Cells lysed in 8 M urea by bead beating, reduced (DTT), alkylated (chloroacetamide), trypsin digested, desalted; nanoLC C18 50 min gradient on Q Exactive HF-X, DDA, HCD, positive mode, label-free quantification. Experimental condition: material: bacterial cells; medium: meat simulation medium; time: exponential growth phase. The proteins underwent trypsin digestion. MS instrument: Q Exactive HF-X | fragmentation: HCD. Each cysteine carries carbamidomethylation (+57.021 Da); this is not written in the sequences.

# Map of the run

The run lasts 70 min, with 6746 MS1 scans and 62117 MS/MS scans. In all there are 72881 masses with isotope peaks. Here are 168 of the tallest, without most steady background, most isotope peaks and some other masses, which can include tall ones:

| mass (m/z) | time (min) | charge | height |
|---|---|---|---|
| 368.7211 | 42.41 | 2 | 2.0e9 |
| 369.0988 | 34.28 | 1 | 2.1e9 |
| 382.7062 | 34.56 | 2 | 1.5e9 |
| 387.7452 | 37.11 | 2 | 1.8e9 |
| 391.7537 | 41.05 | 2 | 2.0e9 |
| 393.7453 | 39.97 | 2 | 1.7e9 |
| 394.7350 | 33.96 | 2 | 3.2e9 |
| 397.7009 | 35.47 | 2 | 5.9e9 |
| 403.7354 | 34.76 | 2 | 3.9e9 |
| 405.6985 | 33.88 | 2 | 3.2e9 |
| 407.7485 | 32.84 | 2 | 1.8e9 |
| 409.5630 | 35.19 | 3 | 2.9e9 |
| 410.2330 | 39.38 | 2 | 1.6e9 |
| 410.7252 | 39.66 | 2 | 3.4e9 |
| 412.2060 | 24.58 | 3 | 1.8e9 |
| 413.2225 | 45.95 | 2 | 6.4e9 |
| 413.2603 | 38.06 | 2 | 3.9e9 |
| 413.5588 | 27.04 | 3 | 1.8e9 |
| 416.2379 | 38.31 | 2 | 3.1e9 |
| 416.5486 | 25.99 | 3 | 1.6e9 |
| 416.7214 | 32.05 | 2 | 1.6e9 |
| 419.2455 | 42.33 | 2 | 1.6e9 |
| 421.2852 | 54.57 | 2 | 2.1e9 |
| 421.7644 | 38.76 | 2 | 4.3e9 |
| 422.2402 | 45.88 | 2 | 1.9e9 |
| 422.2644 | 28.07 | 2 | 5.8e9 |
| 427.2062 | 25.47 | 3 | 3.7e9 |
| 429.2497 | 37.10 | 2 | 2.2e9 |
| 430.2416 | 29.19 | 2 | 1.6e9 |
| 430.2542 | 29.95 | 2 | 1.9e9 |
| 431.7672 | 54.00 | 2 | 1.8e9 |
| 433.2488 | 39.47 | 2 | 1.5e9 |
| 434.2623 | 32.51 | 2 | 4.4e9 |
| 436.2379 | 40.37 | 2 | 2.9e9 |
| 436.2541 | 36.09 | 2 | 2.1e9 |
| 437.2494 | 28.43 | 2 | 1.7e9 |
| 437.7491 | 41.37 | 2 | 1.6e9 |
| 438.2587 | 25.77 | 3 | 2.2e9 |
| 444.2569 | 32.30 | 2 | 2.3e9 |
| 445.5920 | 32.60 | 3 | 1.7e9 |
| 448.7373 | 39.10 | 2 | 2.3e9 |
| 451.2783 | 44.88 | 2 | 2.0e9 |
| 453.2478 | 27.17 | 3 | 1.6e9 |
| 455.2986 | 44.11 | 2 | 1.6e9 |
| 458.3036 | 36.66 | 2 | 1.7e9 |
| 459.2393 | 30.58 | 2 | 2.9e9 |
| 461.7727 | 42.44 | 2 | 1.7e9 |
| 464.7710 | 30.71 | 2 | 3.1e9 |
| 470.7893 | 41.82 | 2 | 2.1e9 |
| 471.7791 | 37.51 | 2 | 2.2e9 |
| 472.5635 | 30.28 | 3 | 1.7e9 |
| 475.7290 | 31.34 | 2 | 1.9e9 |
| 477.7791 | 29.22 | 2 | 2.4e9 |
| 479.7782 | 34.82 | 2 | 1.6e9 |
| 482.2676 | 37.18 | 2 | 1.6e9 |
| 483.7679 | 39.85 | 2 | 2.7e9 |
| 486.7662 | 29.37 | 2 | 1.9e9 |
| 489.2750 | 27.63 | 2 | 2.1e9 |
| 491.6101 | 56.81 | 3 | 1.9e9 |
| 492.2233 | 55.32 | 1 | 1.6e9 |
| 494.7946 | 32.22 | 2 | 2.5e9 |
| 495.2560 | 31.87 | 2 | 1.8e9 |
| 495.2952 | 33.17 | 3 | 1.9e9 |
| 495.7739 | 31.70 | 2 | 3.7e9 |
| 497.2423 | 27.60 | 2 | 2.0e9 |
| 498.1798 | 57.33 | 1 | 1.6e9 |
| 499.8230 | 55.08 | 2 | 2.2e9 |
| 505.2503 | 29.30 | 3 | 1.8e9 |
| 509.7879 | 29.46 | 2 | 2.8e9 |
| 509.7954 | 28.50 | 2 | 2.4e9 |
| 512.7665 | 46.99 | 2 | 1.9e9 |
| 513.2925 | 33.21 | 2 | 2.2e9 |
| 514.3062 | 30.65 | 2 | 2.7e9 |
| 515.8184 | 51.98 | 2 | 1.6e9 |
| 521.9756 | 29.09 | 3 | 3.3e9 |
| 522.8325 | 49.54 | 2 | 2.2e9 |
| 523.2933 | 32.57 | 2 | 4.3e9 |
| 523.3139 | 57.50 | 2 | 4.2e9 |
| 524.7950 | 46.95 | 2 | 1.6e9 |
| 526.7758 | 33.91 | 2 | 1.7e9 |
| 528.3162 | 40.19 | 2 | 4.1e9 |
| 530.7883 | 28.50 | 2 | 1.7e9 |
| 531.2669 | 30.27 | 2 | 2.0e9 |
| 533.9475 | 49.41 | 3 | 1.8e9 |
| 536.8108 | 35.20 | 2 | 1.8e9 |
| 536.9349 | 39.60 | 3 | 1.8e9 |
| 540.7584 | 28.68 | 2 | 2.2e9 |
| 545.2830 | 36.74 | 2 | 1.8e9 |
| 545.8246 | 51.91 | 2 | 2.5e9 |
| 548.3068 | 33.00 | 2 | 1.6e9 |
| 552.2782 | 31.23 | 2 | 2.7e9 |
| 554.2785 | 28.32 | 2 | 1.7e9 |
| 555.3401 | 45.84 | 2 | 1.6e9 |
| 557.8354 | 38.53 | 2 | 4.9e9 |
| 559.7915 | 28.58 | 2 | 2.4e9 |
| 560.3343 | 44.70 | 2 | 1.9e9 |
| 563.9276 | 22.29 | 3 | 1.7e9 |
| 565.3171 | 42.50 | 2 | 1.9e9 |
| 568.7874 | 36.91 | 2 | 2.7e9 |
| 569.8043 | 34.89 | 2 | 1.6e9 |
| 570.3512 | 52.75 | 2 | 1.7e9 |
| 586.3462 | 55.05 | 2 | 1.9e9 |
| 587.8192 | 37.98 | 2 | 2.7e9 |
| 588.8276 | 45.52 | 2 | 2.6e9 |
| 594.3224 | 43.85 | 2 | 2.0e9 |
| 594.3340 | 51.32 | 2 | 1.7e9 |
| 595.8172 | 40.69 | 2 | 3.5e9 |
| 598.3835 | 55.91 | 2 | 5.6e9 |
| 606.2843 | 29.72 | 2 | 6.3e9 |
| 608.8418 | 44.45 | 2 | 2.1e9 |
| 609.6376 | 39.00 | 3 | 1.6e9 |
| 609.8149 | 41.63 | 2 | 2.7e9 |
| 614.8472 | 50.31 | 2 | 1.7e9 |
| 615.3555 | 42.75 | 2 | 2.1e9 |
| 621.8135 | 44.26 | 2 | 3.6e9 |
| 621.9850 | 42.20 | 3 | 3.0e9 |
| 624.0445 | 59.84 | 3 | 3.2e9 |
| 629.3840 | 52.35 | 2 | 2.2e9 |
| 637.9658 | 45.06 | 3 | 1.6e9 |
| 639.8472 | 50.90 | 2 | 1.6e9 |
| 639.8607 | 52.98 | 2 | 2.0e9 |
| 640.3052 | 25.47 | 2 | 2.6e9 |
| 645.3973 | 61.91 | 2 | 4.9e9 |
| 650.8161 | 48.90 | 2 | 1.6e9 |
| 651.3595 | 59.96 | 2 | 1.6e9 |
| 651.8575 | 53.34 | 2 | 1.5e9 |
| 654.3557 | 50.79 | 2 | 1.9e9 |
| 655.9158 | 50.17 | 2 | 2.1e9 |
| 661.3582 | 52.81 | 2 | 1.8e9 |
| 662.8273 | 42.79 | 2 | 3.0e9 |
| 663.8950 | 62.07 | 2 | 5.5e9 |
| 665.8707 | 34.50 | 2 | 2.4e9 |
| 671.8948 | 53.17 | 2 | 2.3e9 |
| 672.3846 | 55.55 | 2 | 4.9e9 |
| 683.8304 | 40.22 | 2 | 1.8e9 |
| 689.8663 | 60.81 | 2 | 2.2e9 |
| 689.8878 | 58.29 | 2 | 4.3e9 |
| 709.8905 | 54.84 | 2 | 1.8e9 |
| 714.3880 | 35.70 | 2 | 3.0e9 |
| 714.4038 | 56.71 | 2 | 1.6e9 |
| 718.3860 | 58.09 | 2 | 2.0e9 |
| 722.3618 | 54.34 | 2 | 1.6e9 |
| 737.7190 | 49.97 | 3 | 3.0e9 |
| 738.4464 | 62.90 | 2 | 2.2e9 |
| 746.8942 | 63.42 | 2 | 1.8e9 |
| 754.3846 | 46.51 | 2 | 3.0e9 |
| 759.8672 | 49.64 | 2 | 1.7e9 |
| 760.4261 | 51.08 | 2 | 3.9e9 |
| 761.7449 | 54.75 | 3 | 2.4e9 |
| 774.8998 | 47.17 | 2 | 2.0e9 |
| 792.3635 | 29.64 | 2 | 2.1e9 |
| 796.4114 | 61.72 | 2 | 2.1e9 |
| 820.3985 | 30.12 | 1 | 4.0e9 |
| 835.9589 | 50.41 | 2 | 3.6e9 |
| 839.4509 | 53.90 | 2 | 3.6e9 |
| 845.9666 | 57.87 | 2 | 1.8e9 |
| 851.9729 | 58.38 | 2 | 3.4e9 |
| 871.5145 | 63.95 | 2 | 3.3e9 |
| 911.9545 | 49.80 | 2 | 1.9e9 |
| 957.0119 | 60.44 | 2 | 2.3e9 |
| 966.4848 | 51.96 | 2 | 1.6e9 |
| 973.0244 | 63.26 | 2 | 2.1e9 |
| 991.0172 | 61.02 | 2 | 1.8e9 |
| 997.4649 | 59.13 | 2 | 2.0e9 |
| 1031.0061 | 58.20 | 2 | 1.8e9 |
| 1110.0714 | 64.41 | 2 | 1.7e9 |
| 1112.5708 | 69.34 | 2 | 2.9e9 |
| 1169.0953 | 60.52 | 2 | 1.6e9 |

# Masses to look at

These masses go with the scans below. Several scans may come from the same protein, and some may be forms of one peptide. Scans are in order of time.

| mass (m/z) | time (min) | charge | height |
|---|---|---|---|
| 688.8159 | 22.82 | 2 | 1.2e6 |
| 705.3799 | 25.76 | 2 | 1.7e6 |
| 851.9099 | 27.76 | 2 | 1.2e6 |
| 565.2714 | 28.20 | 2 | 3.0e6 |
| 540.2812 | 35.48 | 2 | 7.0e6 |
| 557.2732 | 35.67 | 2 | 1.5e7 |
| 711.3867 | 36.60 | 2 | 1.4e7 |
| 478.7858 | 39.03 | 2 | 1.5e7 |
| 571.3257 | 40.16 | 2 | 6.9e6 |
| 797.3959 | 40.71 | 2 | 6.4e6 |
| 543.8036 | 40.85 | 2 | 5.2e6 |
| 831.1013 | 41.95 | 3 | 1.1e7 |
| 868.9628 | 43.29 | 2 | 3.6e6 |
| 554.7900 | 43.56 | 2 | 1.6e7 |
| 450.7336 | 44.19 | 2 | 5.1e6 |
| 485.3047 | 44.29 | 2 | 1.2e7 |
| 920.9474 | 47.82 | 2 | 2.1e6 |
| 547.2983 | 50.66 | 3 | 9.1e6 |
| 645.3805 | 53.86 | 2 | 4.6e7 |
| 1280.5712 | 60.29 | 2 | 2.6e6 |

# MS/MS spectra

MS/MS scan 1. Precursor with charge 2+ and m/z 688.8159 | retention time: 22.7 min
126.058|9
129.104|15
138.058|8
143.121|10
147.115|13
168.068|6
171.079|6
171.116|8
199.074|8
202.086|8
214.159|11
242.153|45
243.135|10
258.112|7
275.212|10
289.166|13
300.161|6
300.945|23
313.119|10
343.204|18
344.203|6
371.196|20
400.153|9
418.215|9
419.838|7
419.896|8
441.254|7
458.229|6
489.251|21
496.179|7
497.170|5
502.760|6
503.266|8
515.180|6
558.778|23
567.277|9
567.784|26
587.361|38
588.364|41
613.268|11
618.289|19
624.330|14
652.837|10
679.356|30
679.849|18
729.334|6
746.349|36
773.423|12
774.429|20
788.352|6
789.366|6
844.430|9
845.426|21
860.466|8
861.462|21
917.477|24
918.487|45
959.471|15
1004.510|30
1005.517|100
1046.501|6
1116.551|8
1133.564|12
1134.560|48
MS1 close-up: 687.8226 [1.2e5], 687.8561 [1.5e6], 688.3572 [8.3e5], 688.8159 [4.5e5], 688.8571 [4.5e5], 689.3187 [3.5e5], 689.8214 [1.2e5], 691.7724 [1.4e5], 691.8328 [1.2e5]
Peak identities: y2+ 289.166, y3+ 418.215, y4+ 489.251, y5+ 618.289, y6+ 746.349, y7+ 845.426, y8+ 959.471, y9+ 1046.501, y6-NH3+ 729.334, b2-H2O+ 199.074, b3-H2O+ 313.119, b4-H2O+ 400.153, b5-NH3+ 515.180, b6-H2O+ 613.268
Possible peptides:
1) ESNSNVQEAENR (99%)
Source protein: Uncharacterized protein (CKN69_09150, A0A7Z8CYM5)

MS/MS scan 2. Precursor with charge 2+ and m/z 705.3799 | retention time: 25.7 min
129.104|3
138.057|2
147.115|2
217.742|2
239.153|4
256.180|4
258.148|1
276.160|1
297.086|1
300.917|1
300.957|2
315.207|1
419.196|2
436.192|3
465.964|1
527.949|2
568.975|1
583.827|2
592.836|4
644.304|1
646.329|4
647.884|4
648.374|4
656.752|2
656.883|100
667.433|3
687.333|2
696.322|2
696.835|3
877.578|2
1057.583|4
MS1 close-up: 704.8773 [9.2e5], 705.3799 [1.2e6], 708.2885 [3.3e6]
Peak identities: nothing assigned
Possible peptides: no reliable match

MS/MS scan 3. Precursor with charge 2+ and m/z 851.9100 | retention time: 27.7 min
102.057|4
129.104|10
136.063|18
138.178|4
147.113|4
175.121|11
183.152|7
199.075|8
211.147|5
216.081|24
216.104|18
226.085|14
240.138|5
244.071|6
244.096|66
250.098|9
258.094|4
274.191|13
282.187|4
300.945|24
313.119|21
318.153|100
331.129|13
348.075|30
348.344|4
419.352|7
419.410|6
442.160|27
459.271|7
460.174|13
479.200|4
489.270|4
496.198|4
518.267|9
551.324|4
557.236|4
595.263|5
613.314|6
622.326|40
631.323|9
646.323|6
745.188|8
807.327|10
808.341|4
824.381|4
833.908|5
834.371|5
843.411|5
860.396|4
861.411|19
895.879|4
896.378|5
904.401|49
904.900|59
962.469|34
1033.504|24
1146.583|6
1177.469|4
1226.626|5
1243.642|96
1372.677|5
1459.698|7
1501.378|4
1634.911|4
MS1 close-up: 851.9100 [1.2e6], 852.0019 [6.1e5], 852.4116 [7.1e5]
Peak identities: y1+ 147.113, y4+ 518.267, y5+ 646.323, y7+ 861.411, y8+ 962.469, y9+ 1033.504, y10+ 1146.583, y11+ 1243.642, y11++ 622.326, y12+ 1372.677, y13+ 1459.698, b2+ 244.096, b3+ 331.129, b4+ 460.174, b5+ 557.236, y1-H2O+ 129.104, y7-H2O+ 843.411, y11-NH3+ 1226.626, y11-H2O++ 613.314, b2-H2O+ 226.085, b3-H2O+ 313.119, b4-H2O+ 442.160, b8-H2O+ 824.381, a2+ 216.104, internal PL-CO 183.152, internal PL 211.147, internal PLA 282.187, E immonium 102.057
Possible peptides:
1) NESEPLATSQQNQEK (99%)
Source protein: Uncharacterized protein (CKN69_09150, A0A7Z8CYM5)

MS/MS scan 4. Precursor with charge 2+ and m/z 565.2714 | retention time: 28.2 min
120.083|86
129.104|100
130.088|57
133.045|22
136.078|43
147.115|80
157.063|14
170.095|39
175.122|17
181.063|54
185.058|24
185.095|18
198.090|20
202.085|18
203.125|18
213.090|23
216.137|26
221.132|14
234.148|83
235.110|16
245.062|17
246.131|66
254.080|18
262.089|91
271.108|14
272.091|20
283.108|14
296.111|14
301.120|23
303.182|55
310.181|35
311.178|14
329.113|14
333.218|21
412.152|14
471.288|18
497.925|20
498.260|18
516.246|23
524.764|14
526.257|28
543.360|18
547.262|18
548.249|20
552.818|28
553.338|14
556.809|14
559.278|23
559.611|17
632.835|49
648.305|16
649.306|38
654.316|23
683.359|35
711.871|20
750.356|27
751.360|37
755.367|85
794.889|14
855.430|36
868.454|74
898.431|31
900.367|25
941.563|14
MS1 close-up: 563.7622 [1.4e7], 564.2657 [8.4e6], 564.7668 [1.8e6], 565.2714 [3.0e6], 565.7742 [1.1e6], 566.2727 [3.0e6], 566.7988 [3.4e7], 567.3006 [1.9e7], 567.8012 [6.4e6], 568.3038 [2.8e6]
Peak identities: y1+ 147.115, y2+ 310.181, y4+ 526.257, y5+ 654.316, y6+ 755.367, y7+ 868.454, b2+ 262.089, y1-H2O+ 129.104, y1-NH3+ 130.088, b2-CH4SO+ 198.090, b2-NH3+ 245.062, b3-CH4SO+ 311.178, Y immonium 136.078
Possible peptides:
1) NM[+15.9949]LTQSEYK (99%)
Source protein: CYTH domain-containing protein (CKN69_08130, A0A7Z8D0B3)

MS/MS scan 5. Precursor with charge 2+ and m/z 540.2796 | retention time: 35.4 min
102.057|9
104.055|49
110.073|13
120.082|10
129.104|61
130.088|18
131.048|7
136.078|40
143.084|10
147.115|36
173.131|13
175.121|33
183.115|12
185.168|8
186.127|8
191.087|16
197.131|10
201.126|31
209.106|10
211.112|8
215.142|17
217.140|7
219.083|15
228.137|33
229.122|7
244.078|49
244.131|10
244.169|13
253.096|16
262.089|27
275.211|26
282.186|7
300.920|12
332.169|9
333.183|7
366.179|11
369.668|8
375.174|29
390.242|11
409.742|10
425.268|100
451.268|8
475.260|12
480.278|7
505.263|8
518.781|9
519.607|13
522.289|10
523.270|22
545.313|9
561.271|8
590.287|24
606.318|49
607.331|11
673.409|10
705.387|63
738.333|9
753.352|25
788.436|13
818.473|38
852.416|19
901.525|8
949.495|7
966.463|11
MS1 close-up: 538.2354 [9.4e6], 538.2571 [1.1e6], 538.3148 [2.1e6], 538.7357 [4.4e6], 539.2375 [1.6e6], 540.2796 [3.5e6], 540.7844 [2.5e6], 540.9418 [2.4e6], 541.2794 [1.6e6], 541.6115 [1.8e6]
Peak identities: y1+ 147.115, y6+ 705.387, y7+ 818.473, y7++ 409.742, b2+ 262.089, b3+ 375.174, y1-H2O+ 129.104, y1-NH3+ 130.088, y4-H2O++ 244.131, b2-H2O+ 244.078, E immonium 102.057, M immonium 104.055
Possible peptides:
1) M[+15.9949]NLLSTQEK (40%)
2) none of these (60%)
Source protein: Uncharacterized protein (MX635_03640, A0AAW8R707), if the peptide is right
Likely interfering peptide: M[+15.9949]ESNEIIDKEQLR/3 at m/z 540.94, with y1+ 175.121, y4+ 545.313, y5+ 673.409, y6+ 788.436, y7+ 901.525

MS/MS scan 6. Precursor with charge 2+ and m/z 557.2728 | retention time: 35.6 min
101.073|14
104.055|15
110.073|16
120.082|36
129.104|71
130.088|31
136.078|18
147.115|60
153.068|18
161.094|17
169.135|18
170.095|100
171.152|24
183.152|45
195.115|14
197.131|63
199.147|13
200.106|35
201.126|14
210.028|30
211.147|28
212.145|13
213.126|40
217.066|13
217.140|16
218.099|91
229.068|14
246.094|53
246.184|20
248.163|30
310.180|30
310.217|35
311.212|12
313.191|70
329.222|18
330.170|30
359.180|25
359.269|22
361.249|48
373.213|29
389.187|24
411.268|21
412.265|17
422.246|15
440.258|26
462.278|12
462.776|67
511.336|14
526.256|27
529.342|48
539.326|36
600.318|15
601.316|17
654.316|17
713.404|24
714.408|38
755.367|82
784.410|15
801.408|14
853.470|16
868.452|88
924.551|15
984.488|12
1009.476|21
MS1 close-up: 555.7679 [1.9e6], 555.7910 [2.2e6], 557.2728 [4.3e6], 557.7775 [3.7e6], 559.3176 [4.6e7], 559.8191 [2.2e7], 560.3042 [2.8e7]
Relative to scan 4, this peptide measures about 16.00 Da lighter. Recurring here: that scan's y1+, y2+, y4+, y5+, y6+ and y7+. Moved by the same mass: scan 4's b2+ to 246.094.
Peak identities: y1+ 147.115, y2+ 310.180, y4+ 526.256, y5+ 654.316, y6+ 755.367, y7+ 868.452, b2+ 246.094, b3+ 359.180, y1-H2O+ 129.104, y1-NH3+ 130.088, b2-NH3+ 229.068, a2+ 218.099, Q immonium 101.073, M immonium 104.055, Y immonium 136.078
Possible peptides:
1) NMLTQSEYK (99%)
Source protein: CYTH domain-containing protein (CKN69_08130, A0A7Z8D0B3)

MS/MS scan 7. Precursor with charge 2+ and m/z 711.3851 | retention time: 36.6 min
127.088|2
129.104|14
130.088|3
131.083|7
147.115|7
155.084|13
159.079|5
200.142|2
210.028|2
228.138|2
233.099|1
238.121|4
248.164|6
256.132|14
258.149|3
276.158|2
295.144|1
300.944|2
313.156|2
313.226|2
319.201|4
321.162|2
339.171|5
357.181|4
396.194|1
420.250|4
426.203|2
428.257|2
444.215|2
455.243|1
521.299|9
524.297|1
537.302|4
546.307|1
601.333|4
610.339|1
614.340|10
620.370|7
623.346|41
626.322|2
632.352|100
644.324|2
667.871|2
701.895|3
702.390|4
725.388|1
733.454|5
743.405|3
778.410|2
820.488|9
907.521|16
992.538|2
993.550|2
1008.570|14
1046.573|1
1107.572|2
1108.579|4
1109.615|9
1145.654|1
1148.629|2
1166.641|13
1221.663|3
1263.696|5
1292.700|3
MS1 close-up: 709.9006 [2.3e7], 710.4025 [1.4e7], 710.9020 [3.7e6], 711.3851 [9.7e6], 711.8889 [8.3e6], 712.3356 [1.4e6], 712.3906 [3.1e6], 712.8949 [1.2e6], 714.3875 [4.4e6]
Peak identities: y1+ 147.115, y2+ 248.164, y3+ 319.201, y4+ 420.250, y5+ 521.299, y6+ 620.370, y7+ 733.454, y8+ 820.488, y9+ 907.521, y10+ 1008.570, y11+ 1109.615, y12+ 1166.641, y13+ 1263.696, y13++ 632.352, y14++ 667.871, b2+ 159.079, b3+ 256.132, b4+ 313.156, y1-H2O+ 129.104, y1-NH3+ 130.088, y11-H2O++ 546.307, y12-H2O+ 1148.629, y13-H2O++ 623.346, b3-H2O+ 238.121, b4-H2O+ 295.144, b5-H2O+ 396.194, a2+ 131.083, a3+ 228.138, internal PG-CO 127.088, internal PG 155.084, internal PGTT 357.181, internal PGTTS 444.215
Possible peptides:
1) SAPGTTSSLVTTATK (99%)
Source protein: N-acetylmuramoyl-L-alanine amidase (CKN69_09625, A0A7Z8G456)

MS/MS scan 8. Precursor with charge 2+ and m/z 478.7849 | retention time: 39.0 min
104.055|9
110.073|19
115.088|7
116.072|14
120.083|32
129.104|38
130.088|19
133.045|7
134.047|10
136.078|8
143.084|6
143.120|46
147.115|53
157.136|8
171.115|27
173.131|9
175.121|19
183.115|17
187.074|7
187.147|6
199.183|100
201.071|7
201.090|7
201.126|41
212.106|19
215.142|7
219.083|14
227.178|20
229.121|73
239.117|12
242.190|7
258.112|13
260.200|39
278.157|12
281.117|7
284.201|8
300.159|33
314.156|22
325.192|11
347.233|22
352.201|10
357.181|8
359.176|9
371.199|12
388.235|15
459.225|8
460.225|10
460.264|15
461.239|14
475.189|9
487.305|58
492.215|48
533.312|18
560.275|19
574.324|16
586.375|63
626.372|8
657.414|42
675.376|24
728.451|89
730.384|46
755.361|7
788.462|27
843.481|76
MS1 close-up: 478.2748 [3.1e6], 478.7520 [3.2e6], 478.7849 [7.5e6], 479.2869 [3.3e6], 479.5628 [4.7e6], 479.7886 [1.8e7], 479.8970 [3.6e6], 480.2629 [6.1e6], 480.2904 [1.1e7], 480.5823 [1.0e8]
Peak identities: y1+ 175.121, y3+ 388.235, y4+ 487.305, y5+ 586.375, y6+ 657.414, y7+ 728.451, y8+ 843.481, b2+ 229.121, b3+ 300.159, b4+ 371.199, a2+ 201.126, internal DAA 258.112, internal DAAV 357.181
Possible peptides:
1) IDAAVVNVR (99%)
Source protein: N-acetylmuramoyl-L-alanine amidase (CKN69_09625, A0A7Z8G456)

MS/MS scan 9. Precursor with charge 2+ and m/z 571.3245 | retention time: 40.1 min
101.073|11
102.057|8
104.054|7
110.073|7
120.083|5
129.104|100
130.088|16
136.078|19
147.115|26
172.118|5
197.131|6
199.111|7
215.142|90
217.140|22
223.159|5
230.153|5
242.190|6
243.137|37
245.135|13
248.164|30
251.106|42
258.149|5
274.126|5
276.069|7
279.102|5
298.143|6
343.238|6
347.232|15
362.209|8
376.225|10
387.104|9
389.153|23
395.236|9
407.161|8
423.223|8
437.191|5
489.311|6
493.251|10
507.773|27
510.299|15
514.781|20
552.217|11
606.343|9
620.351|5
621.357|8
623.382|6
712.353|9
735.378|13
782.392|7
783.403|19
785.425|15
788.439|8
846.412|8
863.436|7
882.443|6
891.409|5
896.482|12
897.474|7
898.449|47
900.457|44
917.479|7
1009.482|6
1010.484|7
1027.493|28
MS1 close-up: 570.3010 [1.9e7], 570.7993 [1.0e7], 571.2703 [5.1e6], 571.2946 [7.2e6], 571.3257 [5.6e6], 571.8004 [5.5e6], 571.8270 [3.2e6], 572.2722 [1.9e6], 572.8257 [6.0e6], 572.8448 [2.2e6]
Peak identities: y1+ 147.115, y2+ 248.164, y3+ 395.236, y7+ 785.425, y8+ 900.457, y9++ 514.781, b2+ 242.190, y1-H2O+ 129.104, y1-NH3+ 130.088, y2-H2O+ 230.153, y8-H2O+ 882.443, F immonium 120.083
Possible peptides:
1) IKDSGFVFTK (99%)
Source protein: CYTH domain-containing protein (CKN69_08130, A0A7Z8D0B3)
Likely interfering peptide: IEDCLYVTK/2 at m/z 570.79, with b2+ 243.137, y3+ 347.232, y4+ 510.299, y5+ 623.382, y7+ 898.449, y8+ 1027.493

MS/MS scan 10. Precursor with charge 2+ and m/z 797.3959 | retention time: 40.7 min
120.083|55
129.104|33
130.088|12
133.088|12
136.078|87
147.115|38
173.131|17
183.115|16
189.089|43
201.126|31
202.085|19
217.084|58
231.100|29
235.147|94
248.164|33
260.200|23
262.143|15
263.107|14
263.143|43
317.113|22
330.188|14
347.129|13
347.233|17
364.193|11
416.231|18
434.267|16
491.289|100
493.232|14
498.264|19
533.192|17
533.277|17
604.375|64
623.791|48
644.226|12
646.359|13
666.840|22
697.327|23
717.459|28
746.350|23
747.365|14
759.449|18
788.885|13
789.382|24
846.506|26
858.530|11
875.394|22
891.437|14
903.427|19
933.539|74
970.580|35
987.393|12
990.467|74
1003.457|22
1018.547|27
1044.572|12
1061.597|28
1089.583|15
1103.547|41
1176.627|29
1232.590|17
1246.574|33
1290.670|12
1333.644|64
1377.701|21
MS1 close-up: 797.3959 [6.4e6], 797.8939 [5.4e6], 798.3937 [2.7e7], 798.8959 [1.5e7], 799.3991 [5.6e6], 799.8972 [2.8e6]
Peak identities: y1+ 147.115, y2+ 248.164, y3+ 347.233, y4+ 434.267, y5+ 491.289, y6+ 604.375, y7+ 717.459, y8+ 846.506, y9+ 933.539, y10+ 1061.597, y11+ 1176.627, y12+ 1290.670, y13+ 1377.701, b2+ 217.084, b5+ 533.192, y1-H2O+ 129.104, y1-NH3+ 130.088, y10-NH3+ 1044.572, b6-NH3+ 644.226, a2+ 189.089, precursor-NH3++ 788.885, internal SND 317.113, precursor-NH3++ isotope 789.382
Possible peptides:
1) SESNDQSEIIGSVTK (99%)
Source protein: N-acetylmuramoyl-L-alanine amidase (CKN69_09625, A0A7Z8G456)
Likely interfering peptide: FDENACVIIRDDK/2 at m/z 797.89, with y2+ 262.143, b2+ 263.107, y4+ 533.277, y5+ 646.359, y6+ 759.449, y8+ 1018.547, y9+ 1089.583, b11+ 1333.644

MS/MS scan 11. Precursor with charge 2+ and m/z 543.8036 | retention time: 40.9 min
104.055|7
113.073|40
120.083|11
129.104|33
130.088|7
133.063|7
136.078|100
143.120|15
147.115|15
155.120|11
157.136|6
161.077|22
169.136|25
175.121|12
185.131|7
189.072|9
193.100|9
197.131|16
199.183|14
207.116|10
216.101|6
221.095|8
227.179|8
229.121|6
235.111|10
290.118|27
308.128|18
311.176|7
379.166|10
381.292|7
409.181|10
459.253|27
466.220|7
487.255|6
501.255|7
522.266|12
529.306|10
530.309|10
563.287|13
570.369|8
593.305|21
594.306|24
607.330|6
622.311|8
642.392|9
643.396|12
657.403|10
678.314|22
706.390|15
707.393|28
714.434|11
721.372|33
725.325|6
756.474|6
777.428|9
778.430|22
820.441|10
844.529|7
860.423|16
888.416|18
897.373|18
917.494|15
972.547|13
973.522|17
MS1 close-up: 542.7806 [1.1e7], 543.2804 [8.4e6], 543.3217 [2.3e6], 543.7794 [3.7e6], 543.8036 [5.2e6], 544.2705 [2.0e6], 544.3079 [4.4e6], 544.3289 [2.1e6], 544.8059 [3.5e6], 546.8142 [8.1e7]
Peak identities: nothing assigned
Possible peptides: unknown

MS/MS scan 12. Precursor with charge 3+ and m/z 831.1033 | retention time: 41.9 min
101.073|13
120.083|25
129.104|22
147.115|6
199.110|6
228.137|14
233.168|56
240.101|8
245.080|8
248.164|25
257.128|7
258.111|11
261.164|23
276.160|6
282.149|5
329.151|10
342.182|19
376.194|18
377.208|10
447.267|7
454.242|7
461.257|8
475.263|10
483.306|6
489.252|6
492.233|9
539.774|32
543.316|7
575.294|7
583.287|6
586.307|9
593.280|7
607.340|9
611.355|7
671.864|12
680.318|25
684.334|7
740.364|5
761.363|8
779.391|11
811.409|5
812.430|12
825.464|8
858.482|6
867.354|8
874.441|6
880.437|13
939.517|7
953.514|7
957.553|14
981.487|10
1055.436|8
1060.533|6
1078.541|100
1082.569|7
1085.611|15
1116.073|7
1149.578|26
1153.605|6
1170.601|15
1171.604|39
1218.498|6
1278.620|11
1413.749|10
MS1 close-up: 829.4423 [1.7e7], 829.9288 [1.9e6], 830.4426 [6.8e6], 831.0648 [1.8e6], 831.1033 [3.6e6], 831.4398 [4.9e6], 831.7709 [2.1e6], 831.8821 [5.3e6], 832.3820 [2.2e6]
Peak identities: y1+ 147.115, y2+ 276.160, y4+ 492.233, y5+ 593.280, y6+ 680.318, y7+ 779.391, y8+ 880.437, y9+ 981.487, y10+ 1078.541, y10++ 539.774, y11+ 1149.578, y11++ 575.294, y12+ 1278.620, y21++ 1116.073, b2+ 261.164, b3+ 376.194, b4+ 475.263, b8+ 858.482, b9+ 957.553, b10+ 1085.611, b10++ 543.316, b11++ 607.340, b12++ 671.864, b13+ 1413.749, y1-H2O+ 129.104, y10-H2O+ 1060.533, a2+ 233.168, a4+ 447.267, internal PT 199.110, internal QE-H2O 240.101, internal DE 245.080, internal QQ 257.128, internal QE 258.111, internal QEA 329.151, Q immonium 101.073, F immonium 120.083
Possible peptides:
1) FIDVKPASVQQEAPTTVSTTDEK (99%)
Source protein: N-acetylmuramoyl-L-alanine amidase (CKN69_09625, A0A7Z8G456)
Likely interfering peptide: LNNFPAQLSGGEQQR/2 at m/z 829.93, with b2+ 228.137, b3+ 342.182, b4+ 489.252, b5+ 586.307, y7+ 761.363, y11+ 1170.601

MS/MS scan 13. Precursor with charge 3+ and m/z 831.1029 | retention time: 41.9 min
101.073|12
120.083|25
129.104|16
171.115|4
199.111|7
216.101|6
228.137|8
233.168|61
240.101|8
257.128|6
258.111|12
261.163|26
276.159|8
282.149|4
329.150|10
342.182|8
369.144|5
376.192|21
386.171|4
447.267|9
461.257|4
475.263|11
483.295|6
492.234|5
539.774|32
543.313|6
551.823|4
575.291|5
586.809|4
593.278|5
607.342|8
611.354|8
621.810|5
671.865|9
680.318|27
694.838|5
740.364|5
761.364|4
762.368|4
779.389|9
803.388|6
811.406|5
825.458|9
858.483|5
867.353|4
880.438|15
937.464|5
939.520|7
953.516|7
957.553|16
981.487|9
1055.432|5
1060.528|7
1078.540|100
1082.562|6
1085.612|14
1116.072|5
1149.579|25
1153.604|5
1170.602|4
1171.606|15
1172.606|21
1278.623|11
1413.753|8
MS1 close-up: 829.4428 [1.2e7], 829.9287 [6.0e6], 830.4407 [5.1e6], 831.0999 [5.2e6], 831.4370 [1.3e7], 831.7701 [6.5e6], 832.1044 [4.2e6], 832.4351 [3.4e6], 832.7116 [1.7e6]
Same precursor as scan 12 and at about the same time. The peaks in common include scan 12's y8+, y9+, y10+, y10++, y11+, y11++, y12+ and y21++.
Peak identities: y2+ 276.159, y4+ 492.234, y6+ 680.318, y7+ 779.389, y8+ 880.438, y9+ 981.487, y10+ 1078.540, y10++ 539.774, y11+ 1149.579, y11++ 575.291, y12+ 1278.623, y21++ 1116.072, y22++ 1172.606, b2+ 261.163, b3+ 376.192, b4+ 475.263, b8+ 858.483, b9+ 957.553, b10+ 1085.612, b10++ 543.313, b11++ 607.342, b12++ 671.865, b13+ 1413.753, y1-H2O+ 129.104, y7-NH3+ 762.368, y10-H2O+ 1060.528, y13-H2O++ 694.838, a2+ 233.168, a4+ 447.267, internal PT-CO 171.115, internal PT 199.111, internal VQ 228.137, internal QE-H2O 240.101, internal QQ 257.128, internal QE 258.111, internal QEA 329.150, internal QQE 386.171, Q immonium 101.073, F immonium 120.083
Possible peptides:
1) FIDVKPASVQQEAPTTVSTTDEK (99%)
Source protein: N-acetylmuramoyl-L-alanine amidase (CKN69_09625, A0A7Z8G456)

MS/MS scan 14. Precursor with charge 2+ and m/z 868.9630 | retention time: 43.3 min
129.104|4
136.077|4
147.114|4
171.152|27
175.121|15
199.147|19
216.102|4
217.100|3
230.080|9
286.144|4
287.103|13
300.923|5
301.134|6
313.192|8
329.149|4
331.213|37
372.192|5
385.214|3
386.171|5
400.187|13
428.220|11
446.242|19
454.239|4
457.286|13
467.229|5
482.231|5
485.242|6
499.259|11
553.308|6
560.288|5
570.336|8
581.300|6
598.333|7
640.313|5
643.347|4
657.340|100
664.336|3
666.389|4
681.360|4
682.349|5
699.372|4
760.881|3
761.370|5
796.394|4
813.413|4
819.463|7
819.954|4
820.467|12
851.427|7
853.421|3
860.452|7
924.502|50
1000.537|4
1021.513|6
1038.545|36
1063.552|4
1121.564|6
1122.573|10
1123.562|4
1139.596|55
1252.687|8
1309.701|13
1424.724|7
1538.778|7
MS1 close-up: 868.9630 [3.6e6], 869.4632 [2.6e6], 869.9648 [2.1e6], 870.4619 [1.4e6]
Peak identities: y1+ 175.121, y3+ 331.213, y4+ 446.242, y5+ 560.288, y6+ 657.340, y9+ 924.502, y10+ 1038.545, y11+ 1139.596, y12+ 1252.687, y13+ 1309.701, y14+ 1424.724, y15+ 1538.778, b2+ 199.147, b3+ 313.192, b4+ 428.220, b5+ 485.242, b6+ 598.333, b7+ 699.372, b8+ 813.413, y6-NH3+ 640.313, y9-NH3++ 454.239, y10-NH3+ 1021.513, y11-NH3+ 1122.573, y15-H2O++ 760.881, b5-H2O+ 467.229, b6-NH3+ 581.300, b7-H2O+ 681.360, b7-NH3+ 682.349, b8-NH3+ 796.394, b9-NH3+ 853.421, b11-NH3+ 1063.552, a2+ 171.152, precursor-NH3++ 860.452, internal TN 216.102, internal ND 230.080, internal DGL 286.144, internal NDG 287.103, internal VND 329.149, internal VNDG 386.171, internal NDGL 400.187
Possible peptides:
1) VVNDGLTNGPLPNN[+0.9840]GVR (99%)
Source protein: N-acetylmuramoyl-L-alanine amidase (CKN69_09625, A0A7Z8G456)

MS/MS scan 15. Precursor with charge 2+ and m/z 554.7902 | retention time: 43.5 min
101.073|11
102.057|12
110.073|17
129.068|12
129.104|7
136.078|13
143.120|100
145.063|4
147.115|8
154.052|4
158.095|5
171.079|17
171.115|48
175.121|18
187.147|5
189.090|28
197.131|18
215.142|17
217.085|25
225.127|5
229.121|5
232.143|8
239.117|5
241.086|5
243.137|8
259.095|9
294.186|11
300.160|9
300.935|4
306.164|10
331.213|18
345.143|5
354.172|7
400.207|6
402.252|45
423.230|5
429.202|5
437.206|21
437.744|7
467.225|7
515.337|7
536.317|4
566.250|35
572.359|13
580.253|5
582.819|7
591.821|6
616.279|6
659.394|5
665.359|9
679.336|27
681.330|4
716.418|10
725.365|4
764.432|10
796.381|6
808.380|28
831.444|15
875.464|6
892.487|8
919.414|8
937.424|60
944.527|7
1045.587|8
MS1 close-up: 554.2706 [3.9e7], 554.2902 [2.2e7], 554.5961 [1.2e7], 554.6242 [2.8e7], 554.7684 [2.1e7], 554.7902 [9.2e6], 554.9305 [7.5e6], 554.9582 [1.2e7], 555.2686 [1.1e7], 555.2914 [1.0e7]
Peak identities: y1+ 147.115, y2+ 294.186, y3+ 423.230, y4+ 536.317, y5+ 665.359, y6+ 764.432, y7+ 892.487, b2+ 217.085, b3+ 345.143, y1-H2O+ 129.104, y7-NH3+ 875.464, y7-H2O++ 437.744, a2+ 189.090, Q immonium 101.073, E immonium 102.057
Possible peptides:
1) SEQVEIEFK (90%)
Source protein: CYTH domain-containing protein (CKN69_08130, A0A7Z8D0B3)
Likely interfering peptide: AVEEIEMMR/2 at m/z 554.27, with b2+ 171.115, y1+ 175.121, b3+ 300.160, y2+ 306.164, b4+ 429.202, y3+ 437.206, y4+ 566.250, y5+ 679.336, y6+ 808.380, y7+ 937.424

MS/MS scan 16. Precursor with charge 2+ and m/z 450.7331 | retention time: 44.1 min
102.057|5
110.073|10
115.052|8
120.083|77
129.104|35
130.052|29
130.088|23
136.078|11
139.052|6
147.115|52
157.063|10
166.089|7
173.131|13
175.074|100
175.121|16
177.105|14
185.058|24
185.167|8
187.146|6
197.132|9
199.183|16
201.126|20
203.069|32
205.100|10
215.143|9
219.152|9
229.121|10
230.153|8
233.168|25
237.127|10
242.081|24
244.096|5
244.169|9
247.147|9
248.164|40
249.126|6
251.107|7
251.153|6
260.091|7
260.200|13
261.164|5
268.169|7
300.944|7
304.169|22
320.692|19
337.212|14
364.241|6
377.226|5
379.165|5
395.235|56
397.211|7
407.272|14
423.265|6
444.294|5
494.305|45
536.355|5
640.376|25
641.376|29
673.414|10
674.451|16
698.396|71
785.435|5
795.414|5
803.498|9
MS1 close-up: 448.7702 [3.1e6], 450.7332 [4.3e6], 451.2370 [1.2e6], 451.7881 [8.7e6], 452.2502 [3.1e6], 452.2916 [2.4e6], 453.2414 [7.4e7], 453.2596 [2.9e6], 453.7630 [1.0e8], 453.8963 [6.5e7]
Compared with scan 9, the neutral mass is about 241.18 Da lighter. Recurring here: scan 9's y1+, y2+, y3+ and y7+.
Peak identities: y1+ 147.115, y2+ 248.164, y3+ 395.235, y4+ 494.305, y5+ 641.376, y6+ 698.396, y7+ 785.435, b2+ 203.069, b3+ 260.091, y1-H2O+ 129.104, y1-NH3+ 130.088, y2-H2O+ 230.153, y3-H2O+ 377.226, b2-H2O+ 185.058, b3-H2O+ 242.081, a2+ 175.074, internal GF-CO 177.105, internal GF 205.100, internal FV-CO 219.152, internal FV 247.147, internal FT 249.126, internal GFV 304.169, F immonium 120.083
Possible peptides:
1) DSGFVFTK (99%)
Source protein: CYTH domain-containing protein (CKN69_08130, A0A7Z8D0B3)

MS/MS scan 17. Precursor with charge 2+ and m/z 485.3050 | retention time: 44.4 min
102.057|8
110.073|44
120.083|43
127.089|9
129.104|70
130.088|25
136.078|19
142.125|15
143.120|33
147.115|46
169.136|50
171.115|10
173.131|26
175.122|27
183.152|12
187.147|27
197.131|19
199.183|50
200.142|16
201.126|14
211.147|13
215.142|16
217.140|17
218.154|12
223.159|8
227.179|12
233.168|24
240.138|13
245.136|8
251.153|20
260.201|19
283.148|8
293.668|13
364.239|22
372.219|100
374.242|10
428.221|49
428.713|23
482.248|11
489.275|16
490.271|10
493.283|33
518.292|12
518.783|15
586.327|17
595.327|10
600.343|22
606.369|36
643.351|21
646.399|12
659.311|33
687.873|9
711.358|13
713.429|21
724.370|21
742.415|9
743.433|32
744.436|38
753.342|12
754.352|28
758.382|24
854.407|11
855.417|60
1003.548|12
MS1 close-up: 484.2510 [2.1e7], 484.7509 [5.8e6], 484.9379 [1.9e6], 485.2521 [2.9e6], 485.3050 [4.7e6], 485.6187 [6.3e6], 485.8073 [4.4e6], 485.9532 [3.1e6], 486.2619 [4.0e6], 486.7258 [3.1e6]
Peak identities: y1+ 147.115, y2+ 218.154, y4+ 493.283, y5+ 606.369, y6+ 743.433, y6++ 372.219, b2+ 227.179, b3+ 364.239, y1-H2O+ 129.104, y1-NH3+ 130.088, y2-H2O+ 200.142, y2-NH3+ 201.126, a2+ 199.183, H immonium 110.073, F immonium 120.083
Possible peptides:
1) LLHLFQAK (98%)
Source protein: CYTH domain-containing protein (CKN69_08130, A0A7Z8D0B3)

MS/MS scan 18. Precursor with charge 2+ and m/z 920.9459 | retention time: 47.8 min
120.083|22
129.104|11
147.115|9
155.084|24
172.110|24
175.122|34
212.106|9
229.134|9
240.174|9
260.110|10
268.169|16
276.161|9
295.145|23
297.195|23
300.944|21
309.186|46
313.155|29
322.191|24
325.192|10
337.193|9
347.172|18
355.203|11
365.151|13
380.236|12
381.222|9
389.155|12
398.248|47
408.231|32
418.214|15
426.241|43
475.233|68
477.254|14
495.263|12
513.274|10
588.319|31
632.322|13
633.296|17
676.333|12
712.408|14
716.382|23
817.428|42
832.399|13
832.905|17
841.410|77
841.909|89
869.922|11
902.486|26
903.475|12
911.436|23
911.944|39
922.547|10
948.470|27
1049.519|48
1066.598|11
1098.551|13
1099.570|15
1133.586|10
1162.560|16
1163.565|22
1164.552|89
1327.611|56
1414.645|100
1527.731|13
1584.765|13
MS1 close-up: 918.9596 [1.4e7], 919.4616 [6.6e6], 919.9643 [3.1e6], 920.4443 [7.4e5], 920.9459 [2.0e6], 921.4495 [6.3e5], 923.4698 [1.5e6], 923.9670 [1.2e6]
Peak identities: y1+ 175.122, y3+ 347.172, y4+ 418.214, y5+ 475.233, y6+ 588.319, y7+ 716.382, y8+ 817.428, y9+ 948.470, y10+ 1049.519, y11+ 1164.552, y12+ 1327.611, y13+ 1414.645, y14+ 1527.731, y15+ 1584.765, y16++ 841.410, y17++ 869.922, b4+ 313.155, b5+ 426.241, b6+ 513.274, y16-H2O++ 832.399, b4-H2O+ 295.145, b5-H2O+ 408.231, b6-H2O+ 495.263, a5+ 398.248, precursor-H2O++ 911.436, internal GP 155.084, internal GPG 212.106, internal PGL 268.169, internal GPGL 325.192, internal PGLS 355.203, internal PGLSYD 633.296, y16-H2O++ isotope 832.905, y16++ isotope 841.909, precursor-H2O++ isotope 911.944
Possible peptides:
1) TGPGLSYDTMTQIGAGDR via the M+1 peak (99%)
Source protein: N-acetylmuramoyl-L-alanine amidase (CKN69_09625, A0A7Z8G456)

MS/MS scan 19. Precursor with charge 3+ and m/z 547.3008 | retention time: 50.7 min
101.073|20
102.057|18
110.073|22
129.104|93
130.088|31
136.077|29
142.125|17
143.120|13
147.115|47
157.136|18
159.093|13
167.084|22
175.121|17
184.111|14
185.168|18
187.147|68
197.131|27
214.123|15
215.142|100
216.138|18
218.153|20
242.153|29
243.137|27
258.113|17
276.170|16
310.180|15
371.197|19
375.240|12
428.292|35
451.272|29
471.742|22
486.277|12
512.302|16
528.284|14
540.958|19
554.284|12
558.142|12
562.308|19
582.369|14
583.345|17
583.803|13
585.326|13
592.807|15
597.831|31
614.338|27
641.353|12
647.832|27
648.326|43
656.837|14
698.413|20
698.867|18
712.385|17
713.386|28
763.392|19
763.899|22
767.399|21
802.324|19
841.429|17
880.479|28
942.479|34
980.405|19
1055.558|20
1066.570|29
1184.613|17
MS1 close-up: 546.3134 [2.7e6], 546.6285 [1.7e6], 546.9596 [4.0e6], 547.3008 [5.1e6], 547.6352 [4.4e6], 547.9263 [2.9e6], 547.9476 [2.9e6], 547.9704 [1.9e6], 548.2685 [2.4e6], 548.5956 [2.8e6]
Peak identities: y1+ 175.121, y2+ 276.170, y3+ 375.240, y4+ 512.302, y5+ 583.345, y6+ 712.385, y7+ 841.429, y8+ 942.479, y8++ 471.742, y9+ 1055.558, y9++ 528.284, y10+ 1184.613, y10++ 592.807, y11++ 656.837, y12++ 713.386, y13++ 763.899, b2+ 215.142, b5+ 585.326, b6+ 698.413, y10-H2O++ 583.803, y11-H2O++ 647.832, y11-NH3++ 648.326, b2-H2O+ 197.131, a2+ 187.147, internal IQE 371.197, Q immonium 101.073, E immonium 102.057, H immonium 110.073
Possible peptides:
1) ITIQELTEEAHVTR (99%)
Source protein: HTH tetR-type domain-containing protein (CKN69_08635, A0A2R7ZZ23)

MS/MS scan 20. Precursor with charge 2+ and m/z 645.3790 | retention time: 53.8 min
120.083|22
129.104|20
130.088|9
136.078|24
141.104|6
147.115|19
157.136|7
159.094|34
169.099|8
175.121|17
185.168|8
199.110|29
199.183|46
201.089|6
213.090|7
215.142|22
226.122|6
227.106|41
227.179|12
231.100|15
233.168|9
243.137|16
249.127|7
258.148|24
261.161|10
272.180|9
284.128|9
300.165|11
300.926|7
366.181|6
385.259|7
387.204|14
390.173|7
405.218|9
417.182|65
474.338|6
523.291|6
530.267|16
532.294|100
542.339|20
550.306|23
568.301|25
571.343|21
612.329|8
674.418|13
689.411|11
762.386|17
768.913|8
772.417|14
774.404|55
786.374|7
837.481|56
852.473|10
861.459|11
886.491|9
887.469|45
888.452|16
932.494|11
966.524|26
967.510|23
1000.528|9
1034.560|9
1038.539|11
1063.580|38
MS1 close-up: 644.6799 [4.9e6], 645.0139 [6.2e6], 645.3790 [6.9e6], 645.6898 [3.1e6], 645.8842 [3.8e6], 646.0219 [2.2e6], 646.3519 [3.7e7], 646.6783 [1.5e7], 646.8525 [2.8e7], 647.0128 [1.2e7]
Peak identities: y1+ 147.115, y4+ 474.338, y6+ 674.418, y7+ 837.481, y8+ 966.524, y9+ 1063.580, y9++ 532.294, b2+ 227.179, y1-H2O+ 129.104, y1-NH3+ 130.088, y9-H2O++ 523.291, a2+ 199.183, internal PEY 390.173, Y immonium 136.078
Possible peptides:
1) LLPEYAELTLK (99%)
Source protein: CYTH domain-containing protein (CKN69_08130, A0A7Z8D0B3)
Likely interfering peptide: VHELAPDVAIDSNPLWR/3 at m/z 644.68, with y1+ 175.121, b3+ 366.181, b5+ 550.306, y4+ 571.343, b7+ 762.386, y6+ 772.417, b8+ 861.459, b9+ 932.494, y8+ 1000.528

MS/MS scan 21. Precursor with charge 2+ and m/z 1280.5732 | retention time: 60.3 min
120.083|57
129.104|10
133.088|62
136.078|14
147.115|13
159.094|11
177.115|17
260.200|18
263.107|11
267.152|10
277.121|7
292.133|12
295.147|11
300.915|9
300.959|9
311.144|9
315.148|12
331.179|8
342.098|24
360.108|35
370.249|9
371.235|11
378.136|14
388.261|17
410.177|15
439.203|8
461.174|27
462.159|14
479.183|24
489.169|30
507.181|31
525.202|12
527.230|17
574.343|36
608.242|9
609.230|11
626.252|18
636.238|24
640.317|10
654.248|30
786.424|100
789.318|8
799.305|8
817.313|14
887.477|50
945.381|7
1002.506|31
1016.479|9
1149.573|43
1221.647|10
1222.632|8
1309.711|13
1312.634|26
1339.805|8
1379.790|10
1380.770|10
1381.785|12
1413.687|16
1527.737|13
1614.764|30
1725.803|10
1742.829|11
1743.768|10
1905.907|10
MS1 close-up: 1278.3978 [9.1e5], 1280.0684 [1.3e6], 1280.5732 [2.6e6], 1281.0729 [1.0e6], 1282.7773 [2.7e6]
Peak identities: y1+ 147.115, y2+ 260.200, y3+ 388.261, y4+ 574.343, y6+ 786.424, y7+ 887.477, y8+ 1002.506, y9+ 1149.573, y10+ 1312.634, y11+ 1413.687, y12+ 1527.737, y13+ 1614.764, y14+ 1742.829, y15+ 1905.907, b3+ 360.108, b4+ 507.181, b5+ 654.248, b6+ 817.313, b7+ 945.381, y1-H2O+ 129.104, y3-H2O+ 370.249, y3-NH3+ 371.235, y14-NH3+ 1725.803, b3-H2O+ 342.098, b4-H2O+ 489.169, b5-H2O+ 636.238, b6-H2O+ 799.305, a4+ 479.183, a5+ 626.252, a6+ 789.318, internal DF 263.107, internal FF-CO 267.152, internal YQ 292.133, internal FF 295.147, internal FY 311.144, internal WQ 315.148, internal DDF 378.136, internal DFF 410.177, internal FYQ 439.203, internal DDFF 525.202, internal PDWQ 527.230, internal PDWQL 640.317, F immonium 120.083, Y immonium 136.078, W immonium 159.094
Possible peptides:
1) EDDFFYQSNTYFDTPDWQLK via the M+1 peak (99%)
Source protein: CYTH domain-containing protein (CKN69_08130, A0A7Z8D0B3)

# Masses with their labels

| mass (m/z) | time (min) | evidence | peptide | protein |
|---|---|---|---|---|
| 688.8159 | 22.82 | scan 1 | ESNSNVQEAENR | Uncharacterized protein (A0A7Z8CYM5) |
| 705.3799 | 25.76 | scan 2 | not assigned | - |
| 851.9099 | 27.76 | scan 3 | NESEPLATSQQNQEK | Uncharacterized protein (A0A7Z8CYM5) |
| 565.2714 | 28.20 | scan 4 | NM[+15.9949]LTQSEYK | CYTH domain-containing protein (A0A7Z8D0B3) |
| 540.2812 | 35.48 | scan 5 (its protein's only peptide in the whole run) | M[+15.9949]NLLSTQEK (only a guess) | Uncharacterized protein (A0AAW8R707), if the peptide is right (rests on one peptide) |
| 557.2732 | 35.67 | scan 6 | NMLTQSEYK | CYTH domain-containing protein (A0A7Z8D0B3) |
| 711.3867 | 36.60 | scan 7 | SAPGTTSSLVTTATK | N-acetylmuramoyl-L-alanine amidase (A0A7Z8G456) |
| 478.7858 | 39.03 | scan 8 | IDAAVVNVR | N-acetylmuramoyl-L-alanine amidase (A0A7Z8G456) |
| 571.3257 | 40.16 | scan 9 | IKDSGFVFTK | CYTH domain-containing protein (A0A7Z8D0B3) |
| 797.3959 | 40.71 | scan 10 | SESNDQSEIIGSVTK | N-acetylmuramoyl-L-alanine amidase (A0A7Z8G456) |
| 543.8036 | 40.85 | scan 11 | not assigned | - |
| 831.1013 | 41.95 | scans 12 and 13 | FIDVKPASVQQEAPTTVSTTDEK | N-acetylmuramoyl-L-alanine amidase (A0A7Z8G456) |
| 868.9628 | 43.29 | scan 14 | VVNDGLTNGPLPNN[+0.9840]GVR | N-acetylmuramoyl-L-alanine amidase (A0A7Z8G456) |
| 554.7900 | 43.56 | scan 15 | SEQVEIEFK | CYTH domain-containing protein (A0A7Z8D0B3) |
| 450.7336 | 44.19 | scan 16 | DSGFVFTK | CYTH domain-containing protein (A0A7Z8D0B3) |
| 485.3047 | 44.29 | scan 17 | LLHLFQAK | CYTH domain-containing protein (A0A7Z8D0B3) |
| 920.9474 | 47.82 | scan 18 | TGPGLSYDTMTQIGAGDR via the M+1 peak | N-acetylmuramoyl-L-alanine amidase (A0A7Z8G456) |
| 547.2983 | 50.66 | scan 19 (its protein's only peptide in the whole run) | ITIQELTEEAHVTR | HTH tetR-type domain-containing protein (A0A2R7ZZ23) (rests on one peptide) |
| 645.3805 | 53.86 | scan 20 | LLPEYAELTLK | CYTH domain-containing protein (A0A7Z8D0B3) |
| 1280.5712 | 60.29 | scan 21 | EDDFFYQSNTYFDTPDWQLK via the M+1 peak | CYTH domain-containing protein (A0A7Z8D0B3) |

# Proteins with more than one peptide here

- Scans 1 and 3: 2 peptides of Uncharacterized protein (CKN69_09150, A0A7Z8CYM5). These scans cover residues 26-37 and 419-433 of its 477 residues.
- Scans 4, 6, 9, 15, 16, 17, 20 and 21: 7 peptides of CYTH domain-containing protein (CKN69_08130, A0A7Z8D0B3). These scans cover residues 2-19, 21-48, 58-68 and 96-105 of its 193 residues.
- Scans 7, 8, 10, 12, 13, 14 and 18: 6 peptides of N-acetylmuramoyl-L-alanine amidase (CKN69_09625, A0A7Z8G456). These scans cover residues 40-66, 118-132, 161-183, 201-215 and 369-385 of its 439 residues.